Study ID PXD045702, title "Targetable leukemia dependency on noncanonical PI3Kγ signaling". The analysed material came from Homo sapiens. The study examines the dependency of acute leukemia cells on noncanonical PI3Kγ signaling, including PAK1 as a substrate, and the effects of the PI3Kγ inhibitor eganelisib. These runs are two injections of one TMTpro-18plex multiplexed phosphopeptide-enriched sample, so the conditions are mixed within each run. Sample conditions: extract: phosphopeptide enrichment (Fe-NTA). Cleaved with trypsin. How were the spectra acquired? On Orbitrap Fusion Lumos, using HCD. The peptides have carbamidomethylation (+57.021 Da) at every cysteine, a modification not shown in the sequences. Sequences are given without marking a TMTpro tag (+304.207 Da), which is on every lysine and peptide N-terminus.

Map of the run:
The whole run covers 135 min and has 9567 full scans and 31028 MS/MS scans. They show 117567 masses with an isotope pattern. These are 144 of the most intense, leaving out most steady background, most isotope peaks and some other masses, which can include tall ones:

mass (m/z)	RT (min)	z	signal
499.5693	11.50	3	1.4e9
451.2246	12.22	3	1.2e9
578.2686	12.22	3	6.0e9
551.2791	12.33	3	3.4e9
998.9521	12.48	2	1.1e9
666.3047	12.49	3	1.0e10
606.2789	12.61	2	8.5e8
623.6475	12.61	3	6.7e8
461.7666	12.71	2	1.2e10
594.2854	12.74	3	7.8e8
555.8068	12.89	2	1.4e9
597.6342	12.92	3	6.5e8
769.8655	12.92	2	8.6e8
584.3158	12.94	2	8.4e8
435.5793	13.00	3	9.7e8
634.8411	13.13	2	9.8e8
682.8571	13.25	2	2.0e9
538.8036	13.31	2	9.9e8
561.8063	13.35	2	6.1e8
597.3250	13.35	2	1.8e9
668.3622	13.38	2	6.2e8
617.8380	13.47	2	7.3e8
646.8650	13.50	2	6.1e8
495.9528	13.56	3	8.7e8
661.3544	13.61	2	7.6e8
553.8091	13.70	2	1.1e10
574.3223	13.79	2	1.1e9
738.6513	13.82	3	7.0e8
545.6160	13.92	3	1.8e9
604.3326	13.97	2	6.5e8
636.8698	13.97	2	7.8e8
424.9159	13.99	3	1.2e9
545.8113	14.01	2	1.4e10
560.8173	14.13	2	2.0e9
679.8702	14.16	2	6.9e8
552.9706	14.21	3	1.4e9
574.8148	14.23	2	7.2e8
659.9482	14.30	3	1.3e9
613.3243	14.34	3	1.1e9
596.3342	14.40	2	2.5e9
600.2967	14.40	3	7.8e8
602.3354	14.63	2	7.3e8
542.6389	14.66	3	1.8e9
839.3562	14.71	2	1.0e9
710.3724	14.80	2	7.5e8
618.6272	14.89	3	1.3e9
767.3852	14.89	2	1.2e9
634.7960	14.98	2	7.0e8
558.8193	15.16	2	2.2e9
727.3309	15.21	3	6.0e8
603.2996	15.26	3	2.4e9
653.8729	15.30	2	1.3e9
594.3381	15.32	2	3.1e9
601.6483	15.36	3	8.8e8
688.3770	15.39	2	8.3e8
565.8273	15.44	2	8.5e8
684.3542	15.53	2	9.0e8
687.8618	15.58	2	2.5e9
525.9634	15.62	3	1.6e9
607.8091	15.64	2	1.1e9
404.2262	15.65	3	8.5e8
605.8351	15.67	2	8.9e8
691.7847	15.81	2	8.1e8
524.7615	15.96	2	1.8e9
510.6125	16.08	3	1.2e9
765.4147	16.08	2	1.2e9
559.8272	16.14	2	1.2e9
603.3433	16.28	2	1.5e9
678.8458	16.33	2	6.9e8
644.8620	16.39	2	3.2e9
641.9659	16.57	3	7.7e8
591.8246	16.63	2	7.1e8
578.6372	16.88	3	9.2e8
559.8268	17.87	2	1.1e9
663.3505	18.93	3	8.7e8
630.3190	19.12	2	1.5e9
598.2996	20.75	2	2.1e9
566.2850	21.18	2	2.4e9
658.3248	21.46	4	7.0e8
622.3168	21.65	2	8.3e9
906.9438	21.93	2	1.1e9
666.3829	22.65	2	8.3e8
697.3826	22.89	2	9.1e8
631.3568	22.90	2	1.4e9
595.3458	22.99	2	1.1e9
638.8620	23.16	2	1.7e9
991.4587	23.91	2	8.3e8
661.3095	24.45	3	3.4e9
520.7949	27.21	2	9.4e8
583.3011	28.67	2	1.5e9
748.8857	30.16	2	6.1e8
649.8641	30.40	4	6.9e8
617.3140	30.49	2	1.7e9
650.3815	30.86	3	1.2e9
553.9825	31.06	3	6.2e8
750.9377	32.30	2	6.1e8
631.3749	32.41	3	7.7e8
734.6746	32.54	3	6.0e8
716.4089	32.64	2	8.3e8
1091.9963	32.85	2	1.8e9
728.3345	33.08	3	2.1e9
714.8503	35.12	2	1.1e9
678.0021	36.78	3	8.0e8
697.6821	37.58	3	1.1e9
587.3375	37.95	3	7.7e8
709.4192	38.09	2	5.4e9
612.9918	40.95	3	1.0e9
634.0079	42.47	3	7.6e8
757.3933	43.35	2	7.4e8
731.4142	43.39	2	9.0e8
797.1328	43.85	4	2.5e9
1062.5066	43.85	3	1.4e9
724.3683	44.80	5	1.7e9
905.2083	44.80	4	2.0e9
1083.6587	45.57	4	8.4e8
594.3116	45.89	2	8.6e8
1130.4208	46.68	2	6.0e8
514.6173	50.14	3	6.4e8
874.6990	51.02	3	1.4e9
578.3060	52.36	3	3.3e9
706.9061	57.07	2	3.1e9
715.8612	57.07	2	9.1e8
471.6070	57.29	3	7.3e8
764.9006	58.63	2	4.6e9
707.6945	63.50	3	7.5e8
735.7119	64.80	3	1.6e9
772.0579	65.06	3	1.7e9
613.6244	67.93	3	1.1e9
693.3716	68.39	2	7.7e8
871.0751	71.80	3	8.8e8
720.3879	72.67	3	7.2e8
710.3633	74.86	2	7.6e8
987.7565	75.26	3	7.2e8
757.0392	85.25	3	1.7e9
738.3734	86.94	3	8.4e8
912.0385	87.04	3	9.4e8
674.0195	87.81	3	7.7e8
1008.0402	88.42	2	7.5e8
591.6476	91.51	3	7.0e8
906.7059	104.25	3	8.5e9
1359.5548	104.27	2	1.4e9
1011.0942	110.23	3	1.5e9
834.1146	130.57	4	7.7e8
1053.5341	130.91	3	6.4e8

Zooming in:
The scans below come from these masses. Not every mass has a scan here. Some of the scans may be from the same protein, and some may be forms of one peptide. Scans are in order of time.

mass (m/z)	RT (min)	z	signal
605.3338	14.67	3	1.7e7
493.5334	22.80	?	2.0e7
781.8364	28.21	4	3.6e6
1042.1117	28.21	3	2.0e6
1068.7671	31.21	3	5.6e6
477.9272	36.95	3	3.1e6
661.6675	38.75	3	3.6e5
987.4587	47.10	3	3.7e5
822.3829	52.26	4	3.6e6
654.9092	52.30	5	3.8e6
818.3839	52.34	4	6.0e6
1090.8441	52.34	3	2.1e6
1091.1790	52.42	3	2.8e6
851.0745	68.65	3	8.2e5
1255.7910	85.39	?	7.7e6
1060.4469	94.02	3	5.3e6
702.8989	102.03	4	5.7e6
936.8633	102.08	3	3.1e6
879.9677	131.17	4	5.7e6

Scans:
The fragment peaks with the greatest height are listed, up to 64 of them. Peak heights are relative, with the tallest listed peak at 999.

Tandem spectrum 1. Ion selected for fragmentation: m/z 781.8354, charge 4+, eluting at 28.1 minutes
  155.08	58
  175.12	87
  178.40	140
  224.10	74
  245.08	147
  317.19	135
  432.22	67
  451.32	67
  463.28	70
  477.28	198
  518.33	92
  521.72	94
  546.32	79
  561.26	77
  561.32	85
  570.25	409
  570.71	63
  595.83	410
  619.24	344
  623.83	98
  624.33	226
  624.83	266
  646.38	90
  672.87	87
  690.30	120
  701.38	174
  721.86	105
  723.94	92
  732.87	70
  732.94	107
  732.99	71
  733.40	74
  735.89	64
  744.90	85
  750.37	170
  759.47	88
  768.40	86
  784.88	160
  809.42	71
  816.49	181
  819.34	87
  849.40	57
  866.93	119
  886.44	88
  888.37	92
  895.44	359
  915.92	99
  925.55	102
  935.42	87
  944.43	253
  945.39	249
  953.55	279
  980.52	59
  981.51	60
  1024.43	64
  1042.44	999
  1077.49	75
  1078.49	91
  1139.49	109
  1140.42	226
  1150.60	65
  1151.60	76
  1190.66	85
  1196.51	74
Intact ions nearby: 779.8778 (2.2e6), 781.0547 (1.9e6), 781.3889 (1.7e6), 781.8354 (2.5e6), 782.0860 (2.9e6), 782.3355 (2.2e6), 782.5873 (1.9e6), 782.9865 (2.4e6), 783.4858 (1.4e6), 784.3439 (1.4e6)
Proposed peptide: AAAAGLGHPAS(ph)PGGSEDGPPGS(ph)EEEDAAR [very strong]
From: AT-rich interactive domain-containing protein 3A (ARID3A, Q99856)
Peaks accounted for: {"y1": 175.12, "y3": 317.19, "y4": 432.22, "y5": 561.26, "y6": 690.30, "y7": 819.34, "y10": 1140.42, "y10²⁺": 570.71, "y11²⁺": 619.24, "b3": 518.33, "b5": 646.38, "b6": 759.47, "b7": 816.49, "b8": 953.55, "b8²⁺": 477.28, "b10²⁺": 561.32, "b13²⁺": 721.86, "b14²⁺": 750.37, "b17²⁺": 915.92, "b18²⁺": 944.43, "y8-H3PO4": 888.37, "y9-H3PO4": 945.39, "y10-H3PO4": 1042.44, "y10-H3PO4²⁺": 521.72, "y11-H3PO4": 1139.49, "y11-H3PO4²⁺": 570.25, "y12-H3PO4": 1196.51, "b11-H3PO4": 1190.66, "b11-H3PO4²⁺": 595.83, "b13-H3PO4²⁺": 672.87, "b14-H3PO4²⁺": 701.38, "b15-H3PO4²⁺": 744.90, "b15-H2O²⁺": 784.88, "b16-H3PO4²⁺": 809.42, "b16-H2O²⁺": 849.40, "b17-H3PO4²⁺": 866.93, "b18-H3PO4²⁺": 895.44, "b18-H2O²⁺": 935.42, "a8": 925.55, "internal-PG": 155.08, "internal-ED": 245.08}

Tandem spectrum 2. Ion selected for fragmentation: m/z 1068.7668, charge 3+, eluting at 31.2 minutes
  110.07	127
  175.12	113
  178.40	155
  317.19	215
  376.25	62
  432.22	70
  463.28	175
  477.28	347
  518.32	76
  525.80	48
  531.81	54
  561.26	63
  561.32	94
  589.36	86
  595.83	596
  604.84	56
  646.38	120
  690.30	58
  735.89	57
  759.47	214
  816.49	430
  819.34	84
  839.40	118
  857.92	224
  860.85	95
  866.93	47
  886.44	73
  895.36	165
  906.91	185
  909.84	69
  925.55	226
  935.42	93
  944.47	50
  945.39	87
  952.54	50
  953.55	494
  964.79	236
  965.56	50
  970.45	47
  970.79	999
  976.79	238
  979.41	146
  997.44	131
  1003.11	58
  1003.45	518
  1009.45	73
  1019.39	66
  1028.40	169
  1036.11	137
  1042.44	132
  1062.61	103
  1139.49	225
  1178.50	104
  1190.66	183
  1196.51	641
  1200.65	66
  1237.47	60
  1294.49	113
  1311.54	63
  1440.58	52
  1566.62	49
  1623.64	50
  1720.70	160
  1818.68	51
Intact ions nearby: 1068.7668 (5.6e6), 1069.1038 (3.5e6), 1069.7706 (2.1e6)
Relative to scan 1, this peptide measures about 79.97 Da heavier. Recurring here: scan 1's b8²⁺, b10²⁺, y1, y3, y4, y5, y6 and y7.
Proposed peptide: AAAAGLGHPAS(ph)PGGS(ph)EDGPPGS(ph)EEEDAAR [very strong]
From: AT-rich interactive domain-containing protein 3A (ARID3A, Q99856)
Peaks accounted for: {"y1": 175.12, "y3": 317.19, "y4": 432.22, "y5": 561.26, "y6": 690.30, "y7": 819.34, "y11": 1237.47, "y12": 1294.49, "b1": 376.25, "b3": 518.32, "b4": 589.36, "b5": 646.38, "b6": 759.47, "b7": 816.49, "b8": 953.55, "b8²⁺": 477.28, "b9²⁺": 525.80, "b10²⁺": 561.32, "y9-H3PO4": 945.39, "y10-H3PO4": 1042.44, "y11-H3PO4": 1139.49, "y12-H3PO4": 1196.51, "y13-H3PO4": 1311.54, "y14-H3PO4": 1440.58, "y18-H3PO4": 1818.68, "y18-H3PO4²⁺": 909.84, "b11-H3PO4": 1190.66, "b11-H3PO4²⁺": 595.83, "b17-H3PO4²⁺": 906.91, "b18-H3PO4²⁺": 935.42, "a8": 925.55, "parent-H3PO4³⁺": 1036.11, "Imm-H": 110.07}

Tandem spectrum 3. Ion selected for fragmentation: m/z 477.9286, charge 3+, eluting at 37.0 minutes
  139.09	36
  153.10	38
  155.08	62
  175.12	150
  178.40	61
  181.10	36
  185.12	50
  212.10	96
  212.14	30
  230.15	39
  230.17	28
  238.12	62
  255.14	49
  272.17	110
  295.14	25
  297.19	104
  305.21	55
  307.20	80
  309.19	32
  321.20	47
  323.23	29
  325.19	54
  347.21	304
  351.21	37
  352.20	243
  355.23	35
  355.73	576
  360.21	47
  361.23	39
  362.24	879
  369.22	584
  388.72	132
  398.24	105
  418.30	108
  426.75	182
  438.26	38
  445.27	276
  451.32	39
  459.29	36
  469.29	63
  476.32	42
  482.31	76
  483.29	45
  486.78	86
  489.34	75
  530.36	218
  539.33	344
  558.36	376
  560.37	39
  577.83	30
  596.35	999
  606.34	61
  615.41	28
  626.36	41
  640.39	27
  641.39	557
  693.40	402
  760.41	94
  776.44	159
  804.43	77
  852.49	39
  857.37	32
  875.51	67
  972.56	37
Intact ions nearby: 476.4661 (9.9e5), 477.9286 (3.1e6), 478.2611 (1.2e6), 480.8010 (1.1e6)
Proposed peptide: GPVT(ph)PGGLPPR [very strong]
From: Cleavage stimulation factor subunit 2 tau variant (CSTF2T, Q9H0L4)
Peaks accounted for: {"y1": 175.12, "y2": 272.17, "y3": 369.22, "y3²⁺": 185.12, "y4": 482.31, "y5": 539.33, "y6": 596.35, "y7": 693.40, "y7²⁺": 347.21, "b1": 362.24, "b2": 459.29, "b3": 558.36, "y2-NH3": 255.14, "y3-H2O": 351.21, "y3-NH3": 352.20, "y8-H3PO4": 776.44, "y8-H3PO4²⁺": 388.72, "y9-H3PO4": 875.51, "y9-H3PO4²⁺": 438.26, "y10-H3PO4": 972.56, "y10-H3PO4²⁺": 486.78, "b4-H3PO4": 641.39, "b7-H3PO4": 852.49, "a3": 530.36, "parent-H3PO4³⁺": 445.27, "internal-PG": 155.08, "internal-PGG": 212.10, "internal-PGGL": 325.19, "tag ion": 305.21}

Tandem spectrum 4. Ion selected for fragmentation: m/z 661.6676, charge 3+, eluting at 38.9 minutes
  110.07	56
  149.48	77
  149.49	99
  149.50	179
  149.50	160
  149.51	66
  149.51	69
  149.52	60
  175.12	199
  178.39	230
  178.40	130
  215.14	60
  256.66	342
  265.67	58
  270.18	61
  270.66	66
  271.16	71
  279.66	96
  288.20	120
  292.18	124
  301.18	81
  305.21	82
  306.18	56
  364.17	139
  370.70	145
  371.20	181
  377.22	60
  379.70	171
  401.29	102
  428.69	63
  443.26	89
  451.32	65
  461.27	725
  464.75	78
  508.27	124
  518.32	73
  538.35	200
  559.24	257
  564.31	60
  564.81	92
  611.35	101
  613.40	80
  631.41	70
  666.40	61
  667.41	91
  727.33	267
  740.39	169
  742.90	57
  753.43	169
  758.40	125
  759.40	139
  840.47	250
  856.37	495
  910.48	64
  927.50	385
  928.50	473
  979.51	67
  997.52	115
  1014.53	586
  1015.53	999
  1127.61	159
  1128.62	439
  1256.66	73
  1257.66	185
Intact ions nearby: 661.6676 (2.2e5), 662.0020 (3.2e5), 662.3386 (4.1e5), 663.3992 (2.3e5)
Proposed peptide: SS(ph)PAELSSSSQHLLR [moderate]; S(ph)SPAELSSSSQHLLR [very weak]
From: GRB2-associated-binding protein 2 (GAB2, Q9UQC2)
Peaks accounted for under the best match: {"y1": 175.12, "y2": 288.20, "y3": 401.29, "y4": 538.35, "y5": 666.40, "y6": 753.43, "y6²⁺": 377.22, "y7": 840.47, "y8": 927.50, "y9": 1014.53, "y10": 1127.61, "y10²⁺": 564.31, "y11": 1256.66, "b2": 559.24, "b4": 727.33, "b5": 856.37, "b2-H3PO4": 461.27, "b5-H3PO4": 758.40, "Imm-H": 110.07, "tag ion": 305.21}

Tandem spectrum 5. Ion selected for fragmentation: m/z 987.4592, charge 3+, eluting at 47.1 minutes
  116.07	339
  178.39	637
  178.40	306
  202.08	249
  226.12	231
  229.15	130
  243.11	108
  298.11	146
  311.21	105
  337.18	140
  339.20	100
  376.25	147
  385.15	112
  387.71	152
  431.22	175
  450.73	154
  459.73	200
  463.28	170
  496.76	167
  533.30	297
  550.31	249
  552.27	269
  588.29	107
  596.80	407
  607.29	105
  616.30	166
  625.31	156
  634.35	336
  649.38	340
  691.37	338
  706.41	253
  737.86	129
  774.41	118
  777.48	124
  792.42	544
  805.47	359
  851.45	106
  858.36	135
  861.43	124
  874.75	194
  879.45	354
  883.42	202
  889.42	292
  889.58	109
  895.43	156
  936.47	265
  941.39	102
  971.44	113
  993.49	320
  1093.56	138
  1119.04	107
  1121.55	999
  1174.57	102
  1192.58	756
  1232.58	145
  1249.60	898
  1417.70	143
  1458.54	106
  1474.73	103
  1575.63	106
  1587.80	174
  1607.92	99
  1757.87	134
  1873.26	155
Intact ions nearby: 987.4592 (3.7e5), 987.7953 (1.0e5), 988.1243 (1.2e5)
Proposed peptide: GGNTGTSGGQAGPAGLST(ph)PSTSTSNNSLP isolated at M+1 [very weak]; GGNTGTSGGQAGPAGLSTPS(ph)TSTSNNSLP isolated at M+1 [very weak]; GGNTGTSGGQAGPAGLS(ph)TPSTSTSNNSLP isolated at M+1 [very weak]; GGNTGTSGGQAGPAGLSTPSTS(ph)TSNNSLP isolated at M+1 [very weak]
From: AT-rich interactive domain-containing protein 3A (ARID3A, Q99856), if the peptide is right
Peaks accounted for under the best match: {"y1": 116.07, "y2": 229.15, "b3": 533.30, "b4": 634.35, "b5": 691.37, "b6": 792.42, "b7": 879.45, "b8": 936.47, "b9": 993.49, "b10": 1121.55, "b11": 1192.58, "b12": 1249.60, "b14": 1417.70, "b15": 1474.73, "b16": 1587.80, "b6-H2O": 774.41, "b7-H2O": 861.43, "b11-H2O": 1174.57, "b12-NH3": 1232.58, "b18-H3PO4": 1757.87, "a7": 851.45, "a10": 1093.56, "internal-SN": 202.08, "internal-AGP": 226.12, "internal-GGQ": 243.11, "internal-PAGL": 339.20}

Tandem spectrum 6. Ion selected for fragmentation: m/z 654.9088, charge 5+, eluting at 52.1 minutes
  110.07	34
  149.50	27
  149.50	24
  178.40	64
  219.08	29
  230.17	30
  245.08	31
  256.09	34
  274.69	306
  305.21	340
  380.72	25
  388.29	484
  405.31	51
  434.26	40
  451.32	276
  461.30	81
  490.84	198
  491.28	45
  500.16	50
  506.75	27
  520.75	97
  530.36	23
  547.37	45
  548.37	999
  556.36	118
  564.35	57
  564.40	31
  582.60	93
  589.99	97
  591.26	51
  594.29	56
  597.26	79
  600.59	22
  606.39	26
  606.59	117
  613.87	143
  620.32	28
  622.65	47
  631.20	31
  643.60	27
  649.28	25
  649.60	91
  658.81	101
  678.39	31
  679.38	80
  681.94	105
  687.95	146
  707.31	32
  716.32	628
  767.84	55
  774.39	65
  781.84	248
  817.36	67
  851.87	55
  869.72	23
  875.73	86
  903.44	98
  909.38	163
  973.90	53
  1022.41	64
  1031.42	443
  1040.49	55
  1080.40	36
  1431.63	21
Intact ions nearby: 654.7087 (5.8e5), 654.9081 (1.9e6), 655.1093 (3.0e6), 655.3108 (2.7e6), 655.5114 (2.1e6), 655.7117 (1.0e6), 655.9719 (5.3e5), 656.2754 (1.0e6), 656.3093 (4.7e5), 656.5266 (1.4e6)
Proposed peptide: EGPGEEHFEDMAS(ph)DEDMKPK [very strong]
From: AT-rich interactive domain-containing protein 3A (ARID3A, Q99856)
Peaks accounted for: {"y1": 451.32, "y2": 548.37, "y2²⁺": 274.69, "y3²⁺": 490.84, "y4²⁺": 556.36, "y5²⁺": 613.87, "y6²⁺": 678.39, "b1": 434.26, "b2": 491.28, "b5": 774.39, "b6": 903.44, "b7": 1040.49, "b7²⁺": 520.75, "b8²⁺": 594.29, "b9²⁺": 658.81, "b10": 1431.63, "b10²⁺": 716.32, "b11²⁺": 781.84, "b12²⁺": 817.36, "b16²⁺": 1080.40, "y2-H2O": 530.36, "b10-H2O²⁺": 707.31, "b13-H3PO4²⁺": 851.87, "b14-H3PO4²⁺": 909.38, "b15-H3PO4²⁺": 973.90, "b16-H3PO4²⁺": 1031.42, "internal-ED": 245.08, "internal-MK": 564.35, "internal-DMK": 679.38, "Imm-H": 110.07, "tag ion": 305.21}

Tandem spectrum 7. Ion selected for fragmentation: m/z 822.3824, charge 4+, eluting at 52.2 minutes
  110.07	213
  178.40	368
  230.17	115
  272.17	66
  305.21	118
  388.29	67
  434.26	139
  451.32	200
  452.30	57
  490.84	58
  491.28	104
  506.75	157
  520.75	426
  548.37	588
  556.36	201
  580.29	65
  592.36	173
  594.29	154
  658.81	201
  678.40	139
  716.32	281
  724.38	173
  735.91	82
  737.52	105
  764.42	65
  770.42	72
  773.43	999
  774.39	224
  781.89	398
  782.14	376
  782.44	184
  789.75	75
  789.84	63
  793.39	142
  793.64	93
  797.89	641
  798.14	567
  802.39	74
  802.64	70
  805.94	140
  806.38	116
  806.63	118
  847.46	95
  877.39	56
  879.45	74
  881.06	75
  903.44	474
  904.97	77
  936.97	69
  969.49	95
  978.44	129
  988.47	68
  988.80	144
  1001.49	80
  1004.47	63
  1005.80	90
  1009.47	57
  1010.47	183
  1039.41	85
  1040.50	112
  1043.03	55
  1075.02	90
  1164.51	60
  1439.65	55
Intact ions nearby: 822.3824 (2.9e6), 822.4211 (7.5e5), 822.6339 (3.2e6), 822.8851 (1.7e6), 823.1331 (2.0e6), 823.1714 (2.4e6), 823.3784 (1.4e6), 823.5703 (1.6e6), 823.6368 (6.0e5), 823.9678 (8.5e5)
Compared with scan 6, the neutral mass is about 15.99 Da heavier. Shared peaks include that scan's b8²⁺, b9²⁺, b10²⁺, y1, y2, y3²⁺, y4²⁺ and y6²⁺. Moved by the same mass, divided by the ion's charge: that scan's b11²⁺ to 789.84.
Proposed peptide: EGPGEEHFEDM(ox)AS(ph)DEDMKPK [very strong]
From: AT-rich interactive domain-containing protein 3A (ARID3A, Q99856)
Peaks accounted for: {"y1": 451.32, "y2": 548.37, "y3²⁺": 490.84, "y4²⁺": 556.36, "y6²⁺": 678.40, "y7²⁺": 735.91, "b1": 434.26, "b2": 491.28, "b5": 774.39, "b6": 903.44, "b7": 1040.50, "b7²⁺": 520.75, "b8²⁺": 594.29, "b9²⁺": 658.81, "b10²⁺": 716.32, "b11²⁺": 789.84, "y8-H3PO4²⁺": 770.42, "y9-H3PO4²⁺": 805.94, "y10-H3PO4²⁺": 879.45, "y11-H3PO4²⁺": 936.97, "y12-H3PO4²⁺": 1001.49, "y13-H3PO4²⁺": 1075.02, "b16-H3PO4²⁺": 1039.41, "parent-H3PO4⁴⁺": 797.89, "parent-CH4SO⁴⁺": 806.38, "Imm-H": 110.07, "tag ion": 305.21, "parent-H3PO4⁴⁺ isotope": 798.14, "parent-CH4SO⁴⁺ isotope": 806.63}

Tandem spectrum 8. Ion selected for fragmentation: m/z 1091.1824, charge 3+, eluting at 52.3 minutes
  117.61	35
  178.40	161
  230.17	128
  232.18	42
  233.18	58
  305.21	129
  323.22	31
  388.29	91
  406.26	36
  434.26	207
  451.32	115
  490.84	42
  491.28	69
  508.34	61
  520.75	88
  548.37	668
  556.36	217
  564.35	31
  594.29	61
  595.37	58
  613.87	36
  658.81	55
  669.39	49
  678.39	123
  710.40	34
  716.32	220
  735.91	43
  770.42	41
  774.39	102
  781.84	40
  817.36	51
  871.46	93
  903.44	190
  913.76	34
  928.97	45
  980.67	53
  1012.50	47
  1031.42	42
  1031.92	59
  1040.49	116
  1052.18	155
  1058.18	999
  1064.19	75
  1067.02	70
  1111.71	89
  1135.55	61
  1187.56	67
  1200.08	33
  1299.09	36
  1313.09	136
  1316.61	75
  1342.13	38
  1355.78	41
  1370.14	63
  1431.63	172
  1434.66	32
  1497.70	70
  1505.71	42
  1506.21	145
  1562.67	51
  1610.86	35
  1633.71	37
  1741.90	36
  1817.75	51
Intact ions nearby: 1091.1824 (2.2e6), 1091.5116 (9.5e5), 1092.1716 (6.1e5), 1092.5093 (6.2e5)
Proposed peptide: EGPGEEHFEDMAS(ph)DEDMKPK isolated at M+1 [very strong]
From: AT-rich interactive domain-containing protein 3A (ARID3A, Q99856)
Peaks accounted for: {"y1": 451.32, "y2": 548.37, "y3": 980.67, "y3²⁺": 490.84, "y4": 1111.71, "y4²⁺": 556.36, "y5²⁺": 613.87, "y6": 1355.78, "y6²⁺": 678.39, "y7²⁺": 735.91, "b1": 434.26, "b2": 491.28, "b5": 774.39, "b6": 903.44, "b7": 1040.49, "b7²⁺": 520.75, "b8": 1187.56, "b8²⁺": 594.29, "b9": 1316.61, "b9²⁺": 658.81, "b10": 1431.63, "b10²⁺": 716.32, "b11": 1562.67, "b11²⁺": 781.84, "b12": 1633.71, "b12²⁺": 817.36, "y6-H2O²⁺": 669.39, "y8-H3PO4²⁺": 770.42, "y9-H3PO4": 1610.86, "y10-H3PO4": 1741.90, "y10-H3PO4²⁺": 871.46, "y11-H3PO4²⁺": 928.97, "y13-H3PO4²⁺": 1067.02, "y14-H3PO4²⁺": 1135.55, "y15-H3PO4²⁺": 1200.08, "y19-H3PO4²⁺": 1370.14, "b14-H3PO4": 1817.75, "b16-H3PO4²⁺": 1031.42, "b18-H3PO4²⁺": 1313.09, "a1": 406.26, "a7": 1012.50, "parent-H3PO4³⁺": 1058.18, "internal-MK": 564.35, "tag ion": 305.21, "b16-H3PO4²⁺ isotope": 1031.92}

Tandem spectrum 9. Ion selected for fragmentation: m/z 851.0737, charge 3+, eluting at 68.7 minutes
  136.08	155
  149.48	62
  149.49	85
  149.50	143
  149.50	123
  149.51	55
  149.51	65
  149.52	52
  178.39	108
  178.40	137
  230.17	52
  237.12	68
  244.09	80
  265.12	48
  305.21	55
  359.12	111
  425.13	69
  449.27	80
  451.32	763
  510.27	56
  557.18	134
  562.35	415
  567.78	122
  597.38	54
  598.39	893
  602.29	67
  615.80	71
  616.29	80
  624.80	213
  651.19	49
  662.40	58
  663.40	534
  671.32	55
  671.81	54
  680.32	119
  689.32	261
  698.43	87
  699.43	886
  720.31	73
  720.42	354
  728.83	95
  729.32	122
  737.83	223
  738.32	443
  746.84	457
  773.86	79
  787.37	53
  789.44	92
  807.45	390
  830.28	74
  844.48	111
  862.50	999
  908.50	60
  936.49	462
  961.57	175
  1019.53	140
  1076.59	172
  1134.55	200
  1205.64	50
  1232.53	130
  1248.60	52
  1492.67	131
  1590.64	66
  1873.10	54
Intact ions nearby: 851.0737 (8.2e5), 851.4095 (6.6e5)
Proposed peptide: GSLTGSET(ph)DNEDVYTFK [very strong]
From: GRB2-associated-binding protein 2 (GAB2, Q9UQC2)
Peaks accounted for: {"y1": 451.32, "y2": 598.39, "y3": 699.43, "y4": 862.50, "y5": 961.57, "y6": 1076.59, "y7": 1205.64, "b2": 449.27, "b3": 562.35, "b4": 663.40, "b5": 720.42, "b6": 807.45, "b7": 936.49, "b9": 1232.53, "b12": 1590.64, "y4-H2O": 844.48, "b6-H2O": 789.44, "b8-H3PO4": 1019.53, "b9-H3PO4": 1134.55, "b10-H3PO4": 1248.60, "b12-H3PO4": 1492.67, "a7": 908.50, "internal-YT-CO": 237.12, "internal-NE": 244.09, "internal-YT": 265.12, "internal-DNE": 359.12, "Imm-Y": 136.08, "tag ion": 305.21}

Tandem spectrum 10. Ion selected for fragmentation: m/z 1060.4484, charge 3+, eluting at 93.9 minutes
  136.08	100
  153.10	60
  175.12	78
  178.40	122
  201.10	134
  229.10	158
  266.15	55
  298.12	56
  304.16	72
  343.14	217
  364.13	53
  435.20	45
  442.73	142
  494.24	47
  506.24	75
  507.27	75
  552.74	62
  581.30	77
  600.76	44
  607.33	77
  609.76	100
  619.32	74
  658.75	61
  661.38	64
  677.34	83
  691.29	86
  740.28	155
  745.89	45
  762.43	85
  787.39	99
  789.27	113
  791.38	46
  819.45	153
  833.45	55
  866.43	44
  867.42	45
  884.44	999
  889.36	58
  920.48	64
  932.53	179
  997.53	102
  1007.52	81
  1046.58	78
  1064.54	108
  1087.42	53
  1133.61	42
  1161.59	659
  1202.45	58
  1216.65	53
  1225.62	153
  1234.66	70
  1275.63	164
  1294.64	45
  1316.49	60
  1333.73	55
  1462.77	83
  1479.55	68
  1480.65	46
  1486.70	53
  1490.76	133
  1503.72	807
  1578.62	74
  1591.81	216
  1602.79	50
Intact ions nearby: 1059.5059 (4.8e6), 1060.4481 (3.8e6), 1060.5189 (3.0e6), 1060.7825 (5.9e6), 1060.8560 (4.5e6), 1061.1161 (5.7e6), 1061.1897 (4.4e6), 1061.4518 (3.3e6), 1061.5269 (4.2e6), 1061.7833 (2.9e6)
Proposed peptide: SDS(ph)TNS(ph)EDNYVPMNPGSSTLLAMER [weak]; SDST(ph)NS(ph)EDNYVPMNPGSSTLLAMER [very weak]; S(ph)DSTNS(ph)EDNYVPMNPGSSTLLAMER [very weak]
From: GRB2-associated-binding protein 2 (GAB2, Q9UQC2)
Peaks accounted for under the best match: {"y1": 175.12, "y2": 304.16, "y3": 435.20, "y4": 506.24, "y5": 619.32, "y7": 833.45, "y8": 920.48, "y9": 1007.52, "y10": 1064.54, "y11": 1161.59, "y11²⁺": 581.30, "y12": 1275.63, "y14": 1503.72, "y15": 1602.79, "b2": 507.27, "b5": 889.36, "y14-NH3": 1486.70, "b4-H3PO4": 677.34, "b5-H3PO4": 791.38, "b7-H3PO4": 1087.42, "b8-H3PO4": 1202.45, "b9-H3PO4": 1316.49, "b10-H3PO4": 1479.55, "b11-H3PO4": 1578.62, "internal-PM-CO": 201.10, "internal-PM": 229.10, "internal-PMN": 343.14, "Imm-Y": 136.08}

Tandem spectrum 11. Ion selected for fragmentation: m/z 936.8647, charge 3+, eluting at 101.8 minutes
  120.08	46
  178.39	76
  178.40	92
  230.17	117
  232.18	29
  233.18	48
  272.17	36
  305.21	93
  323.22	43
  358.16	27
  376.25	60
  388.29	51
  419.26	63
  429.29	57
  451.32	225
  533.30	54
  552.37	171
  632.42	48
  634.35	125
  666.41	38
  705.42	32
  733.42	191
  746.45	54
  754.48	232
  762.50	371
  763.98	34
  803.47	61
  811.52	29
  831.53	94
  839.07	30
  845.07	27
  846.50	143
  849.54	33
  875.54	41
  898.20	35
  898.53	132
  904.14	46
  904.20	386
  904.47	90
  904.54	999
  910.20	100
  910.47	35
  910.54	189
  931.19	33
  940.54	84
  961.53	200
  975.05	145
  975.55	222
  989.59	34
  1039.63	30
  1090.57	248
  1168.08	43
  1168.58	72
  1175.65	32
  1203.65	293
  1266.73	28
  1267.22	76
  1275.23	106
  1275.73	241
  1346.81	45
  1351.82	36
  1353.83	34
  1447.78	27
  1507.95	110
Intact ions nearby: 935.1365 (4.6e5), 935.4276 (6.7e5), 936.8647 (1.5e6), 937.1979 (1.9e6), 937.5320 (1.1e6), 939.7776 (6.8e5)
Proposed peptide: NNTVIDELPFKS(ph)PITK [very strong]
From: GRB2-associated-binding protein 2 (GAB2, Q9UQC2)
Peaks accounted for: {"y1": 451.32, "y2": 552.37, "y4": 762.50, "y8²⁺": 803.47, "b1": 419.26, "b2": 533.30, "b3": 634.35, "b4": 733.42, "b5": 846.50, "b6": 961.53, "b7": 1090.57, "b8": 1203.65, "b10": 1447.78, "b11²⁺": 940.54, "y5-H3PO4": 831.53, "y6-H3PO4²⁺": 632.42, "y8-H3PO4": 1507.95, "y8-H3PO4²⁺": 754.48, "y10-H3PO4²⁺": 875.54, "y12-H3PO4²⁺": 989.59, "b12-H3PO4²⁺": 975.05, "a4": 705.42, "a8": 1175.65, "parent-H3PO4³⁺": 904.20, "parent-NH3³⁺": 931.19, "internal-IDE": 358.16, "Imm-F": 120.08, "tag ion": 305.21, "parent-H3PO4³⁺ isotope": 904.54, "b12-H3PO4²⁺ isotope": 975.55}

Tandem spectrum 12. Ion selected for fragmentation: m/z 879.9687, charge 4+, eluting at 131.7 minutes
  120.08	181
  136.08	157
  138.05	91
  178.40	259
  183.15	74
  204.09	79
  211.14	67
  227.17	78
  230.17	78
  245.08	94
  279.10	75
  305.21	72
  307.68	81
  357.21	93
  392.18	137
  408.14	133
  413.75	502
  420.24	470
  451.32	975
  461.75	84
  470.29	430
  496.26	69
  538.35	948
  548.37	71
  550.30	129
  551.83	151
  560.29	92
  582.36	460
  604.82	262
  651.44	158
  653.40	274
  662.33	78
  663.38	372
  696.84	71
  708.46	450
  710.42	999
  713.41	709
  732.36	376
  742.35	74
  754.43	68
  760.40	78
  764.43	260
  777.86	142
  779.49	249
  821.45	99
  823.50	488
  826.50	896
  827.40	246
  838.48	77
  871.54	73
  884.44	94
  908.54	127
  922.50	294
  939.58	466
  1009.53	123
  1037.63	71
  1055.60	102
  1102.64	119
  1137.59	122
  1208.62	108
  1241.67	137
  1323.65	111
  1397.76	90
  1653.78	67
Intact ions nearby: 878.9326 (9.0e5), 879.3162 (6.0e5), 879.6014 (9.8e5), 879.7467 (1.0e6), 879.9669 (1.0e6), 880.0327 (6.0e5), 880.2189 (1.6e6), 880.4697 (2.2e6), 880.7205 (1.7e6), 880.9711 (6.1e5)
Proposed peptide: DPPVILYDEATSSLDSITEETILGAMK [strong]
From: Iron-sulfur clusters transporter ABCB7, mitochondrial (ABCB7, O75027)
Peaks accounted for: {"y1": 451.32, "y2": 582.36, "y3": 653.40, "y4": 710.42, "y5": 823.50, "y7": 1037.63, "b1": 420.24, "b4": 713.41, "b5": 826.50, "b6": 939.58, "b7": 1102.64, "internal-IL": 227.17, "internal-DE": 245.08, "internal-YD": 279.10, "internal-LYD": 392.18, "internal-YDE": 408.14, "Imm-Y": 136.08, "tag ion": 305.21}

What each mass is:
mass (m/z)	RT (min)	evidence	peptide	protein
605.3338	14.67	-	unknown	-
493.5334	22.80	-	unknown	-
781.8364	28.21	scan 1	AAAAGLGHPAS(ph)PGGSEDGPPGS(ph)EEEDAAR	ARID3A
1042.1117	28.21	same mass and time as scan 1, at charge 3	AAAAGLGHPAS(ph)PGGSEDGPPGS(ph)EEEDAAR	ARID3A
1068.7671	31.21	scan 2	AAAAGLGHPAS(ph)PGGS(ph)EDGPPGS(ph)EEEDAAR	ARID3A
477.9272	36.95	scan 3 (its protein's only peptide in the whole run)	GPVT(ph)PGGLPPR	CSTF2T (rests on one peptide)
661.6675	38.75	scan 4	SS(ph)PAELSSSSQHLLR (site uncertain)	GAB2
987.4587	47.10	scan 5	GGNTGTSGGQAGPAGLST(ph)PSTSTSNNSLP isolated at M+1 (only a guess)	ARID3A, if the peptide is right
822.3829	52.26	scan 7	EGPGEEHFEDM(ox)AS(ph)DEDMKPK	ARID3A
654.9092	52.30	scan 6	EGPGEEHFEDMAS(ph)DEDMKPK	ARID3A
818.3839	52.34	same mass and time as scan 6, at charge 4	EGPGEEHFEDMAS(ph)DEDMKPK	ARID3A
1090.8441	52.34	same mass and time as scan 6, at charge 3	EGPGEEHFEDMAS(ph)DEDMKPK	ARID3A
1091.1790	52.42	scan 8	EGPGEEHFEDMAS(ph)DEDMKPK isolated at M+1	ARID3A
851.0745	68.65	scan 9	GSLTGSET(ph)DNEDVYTFK	GAB2
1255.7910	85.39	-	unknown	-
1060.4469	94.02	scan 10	SDS(ph)TNS(ph)EDNYVPMNPGSSTLLAMER (site uncertain)	GAB2
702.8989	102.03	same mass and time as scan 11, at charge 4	NNTVIDELPFKS(ph)PITK	GAB2
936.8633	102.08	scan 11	NNTVIDELPFKS(ph)PITK	GAB2
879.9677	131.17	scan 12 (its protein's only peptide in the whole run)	DPPVILYDEATSSLDSITEETILGAMK	ABCB7 (rests on one peptide)

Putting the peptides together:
- Scans 1, 2, 6, 7 and 8: 2 peptides of AT-rich interactive domain-containing protein 3A (ARID3A, Q99856). These scans cover residues 67-95 and 107-126 of its 593 residues. Scan 5 may belong here too.
- Scans 4, 9, 10 and 11: 4 peptides of GRB2-associated-binding protein 2 (GAB2, Q9UQC2). These scans cover residues 140-154, 280-296, 443-467 and 532-547 of its 676 residues.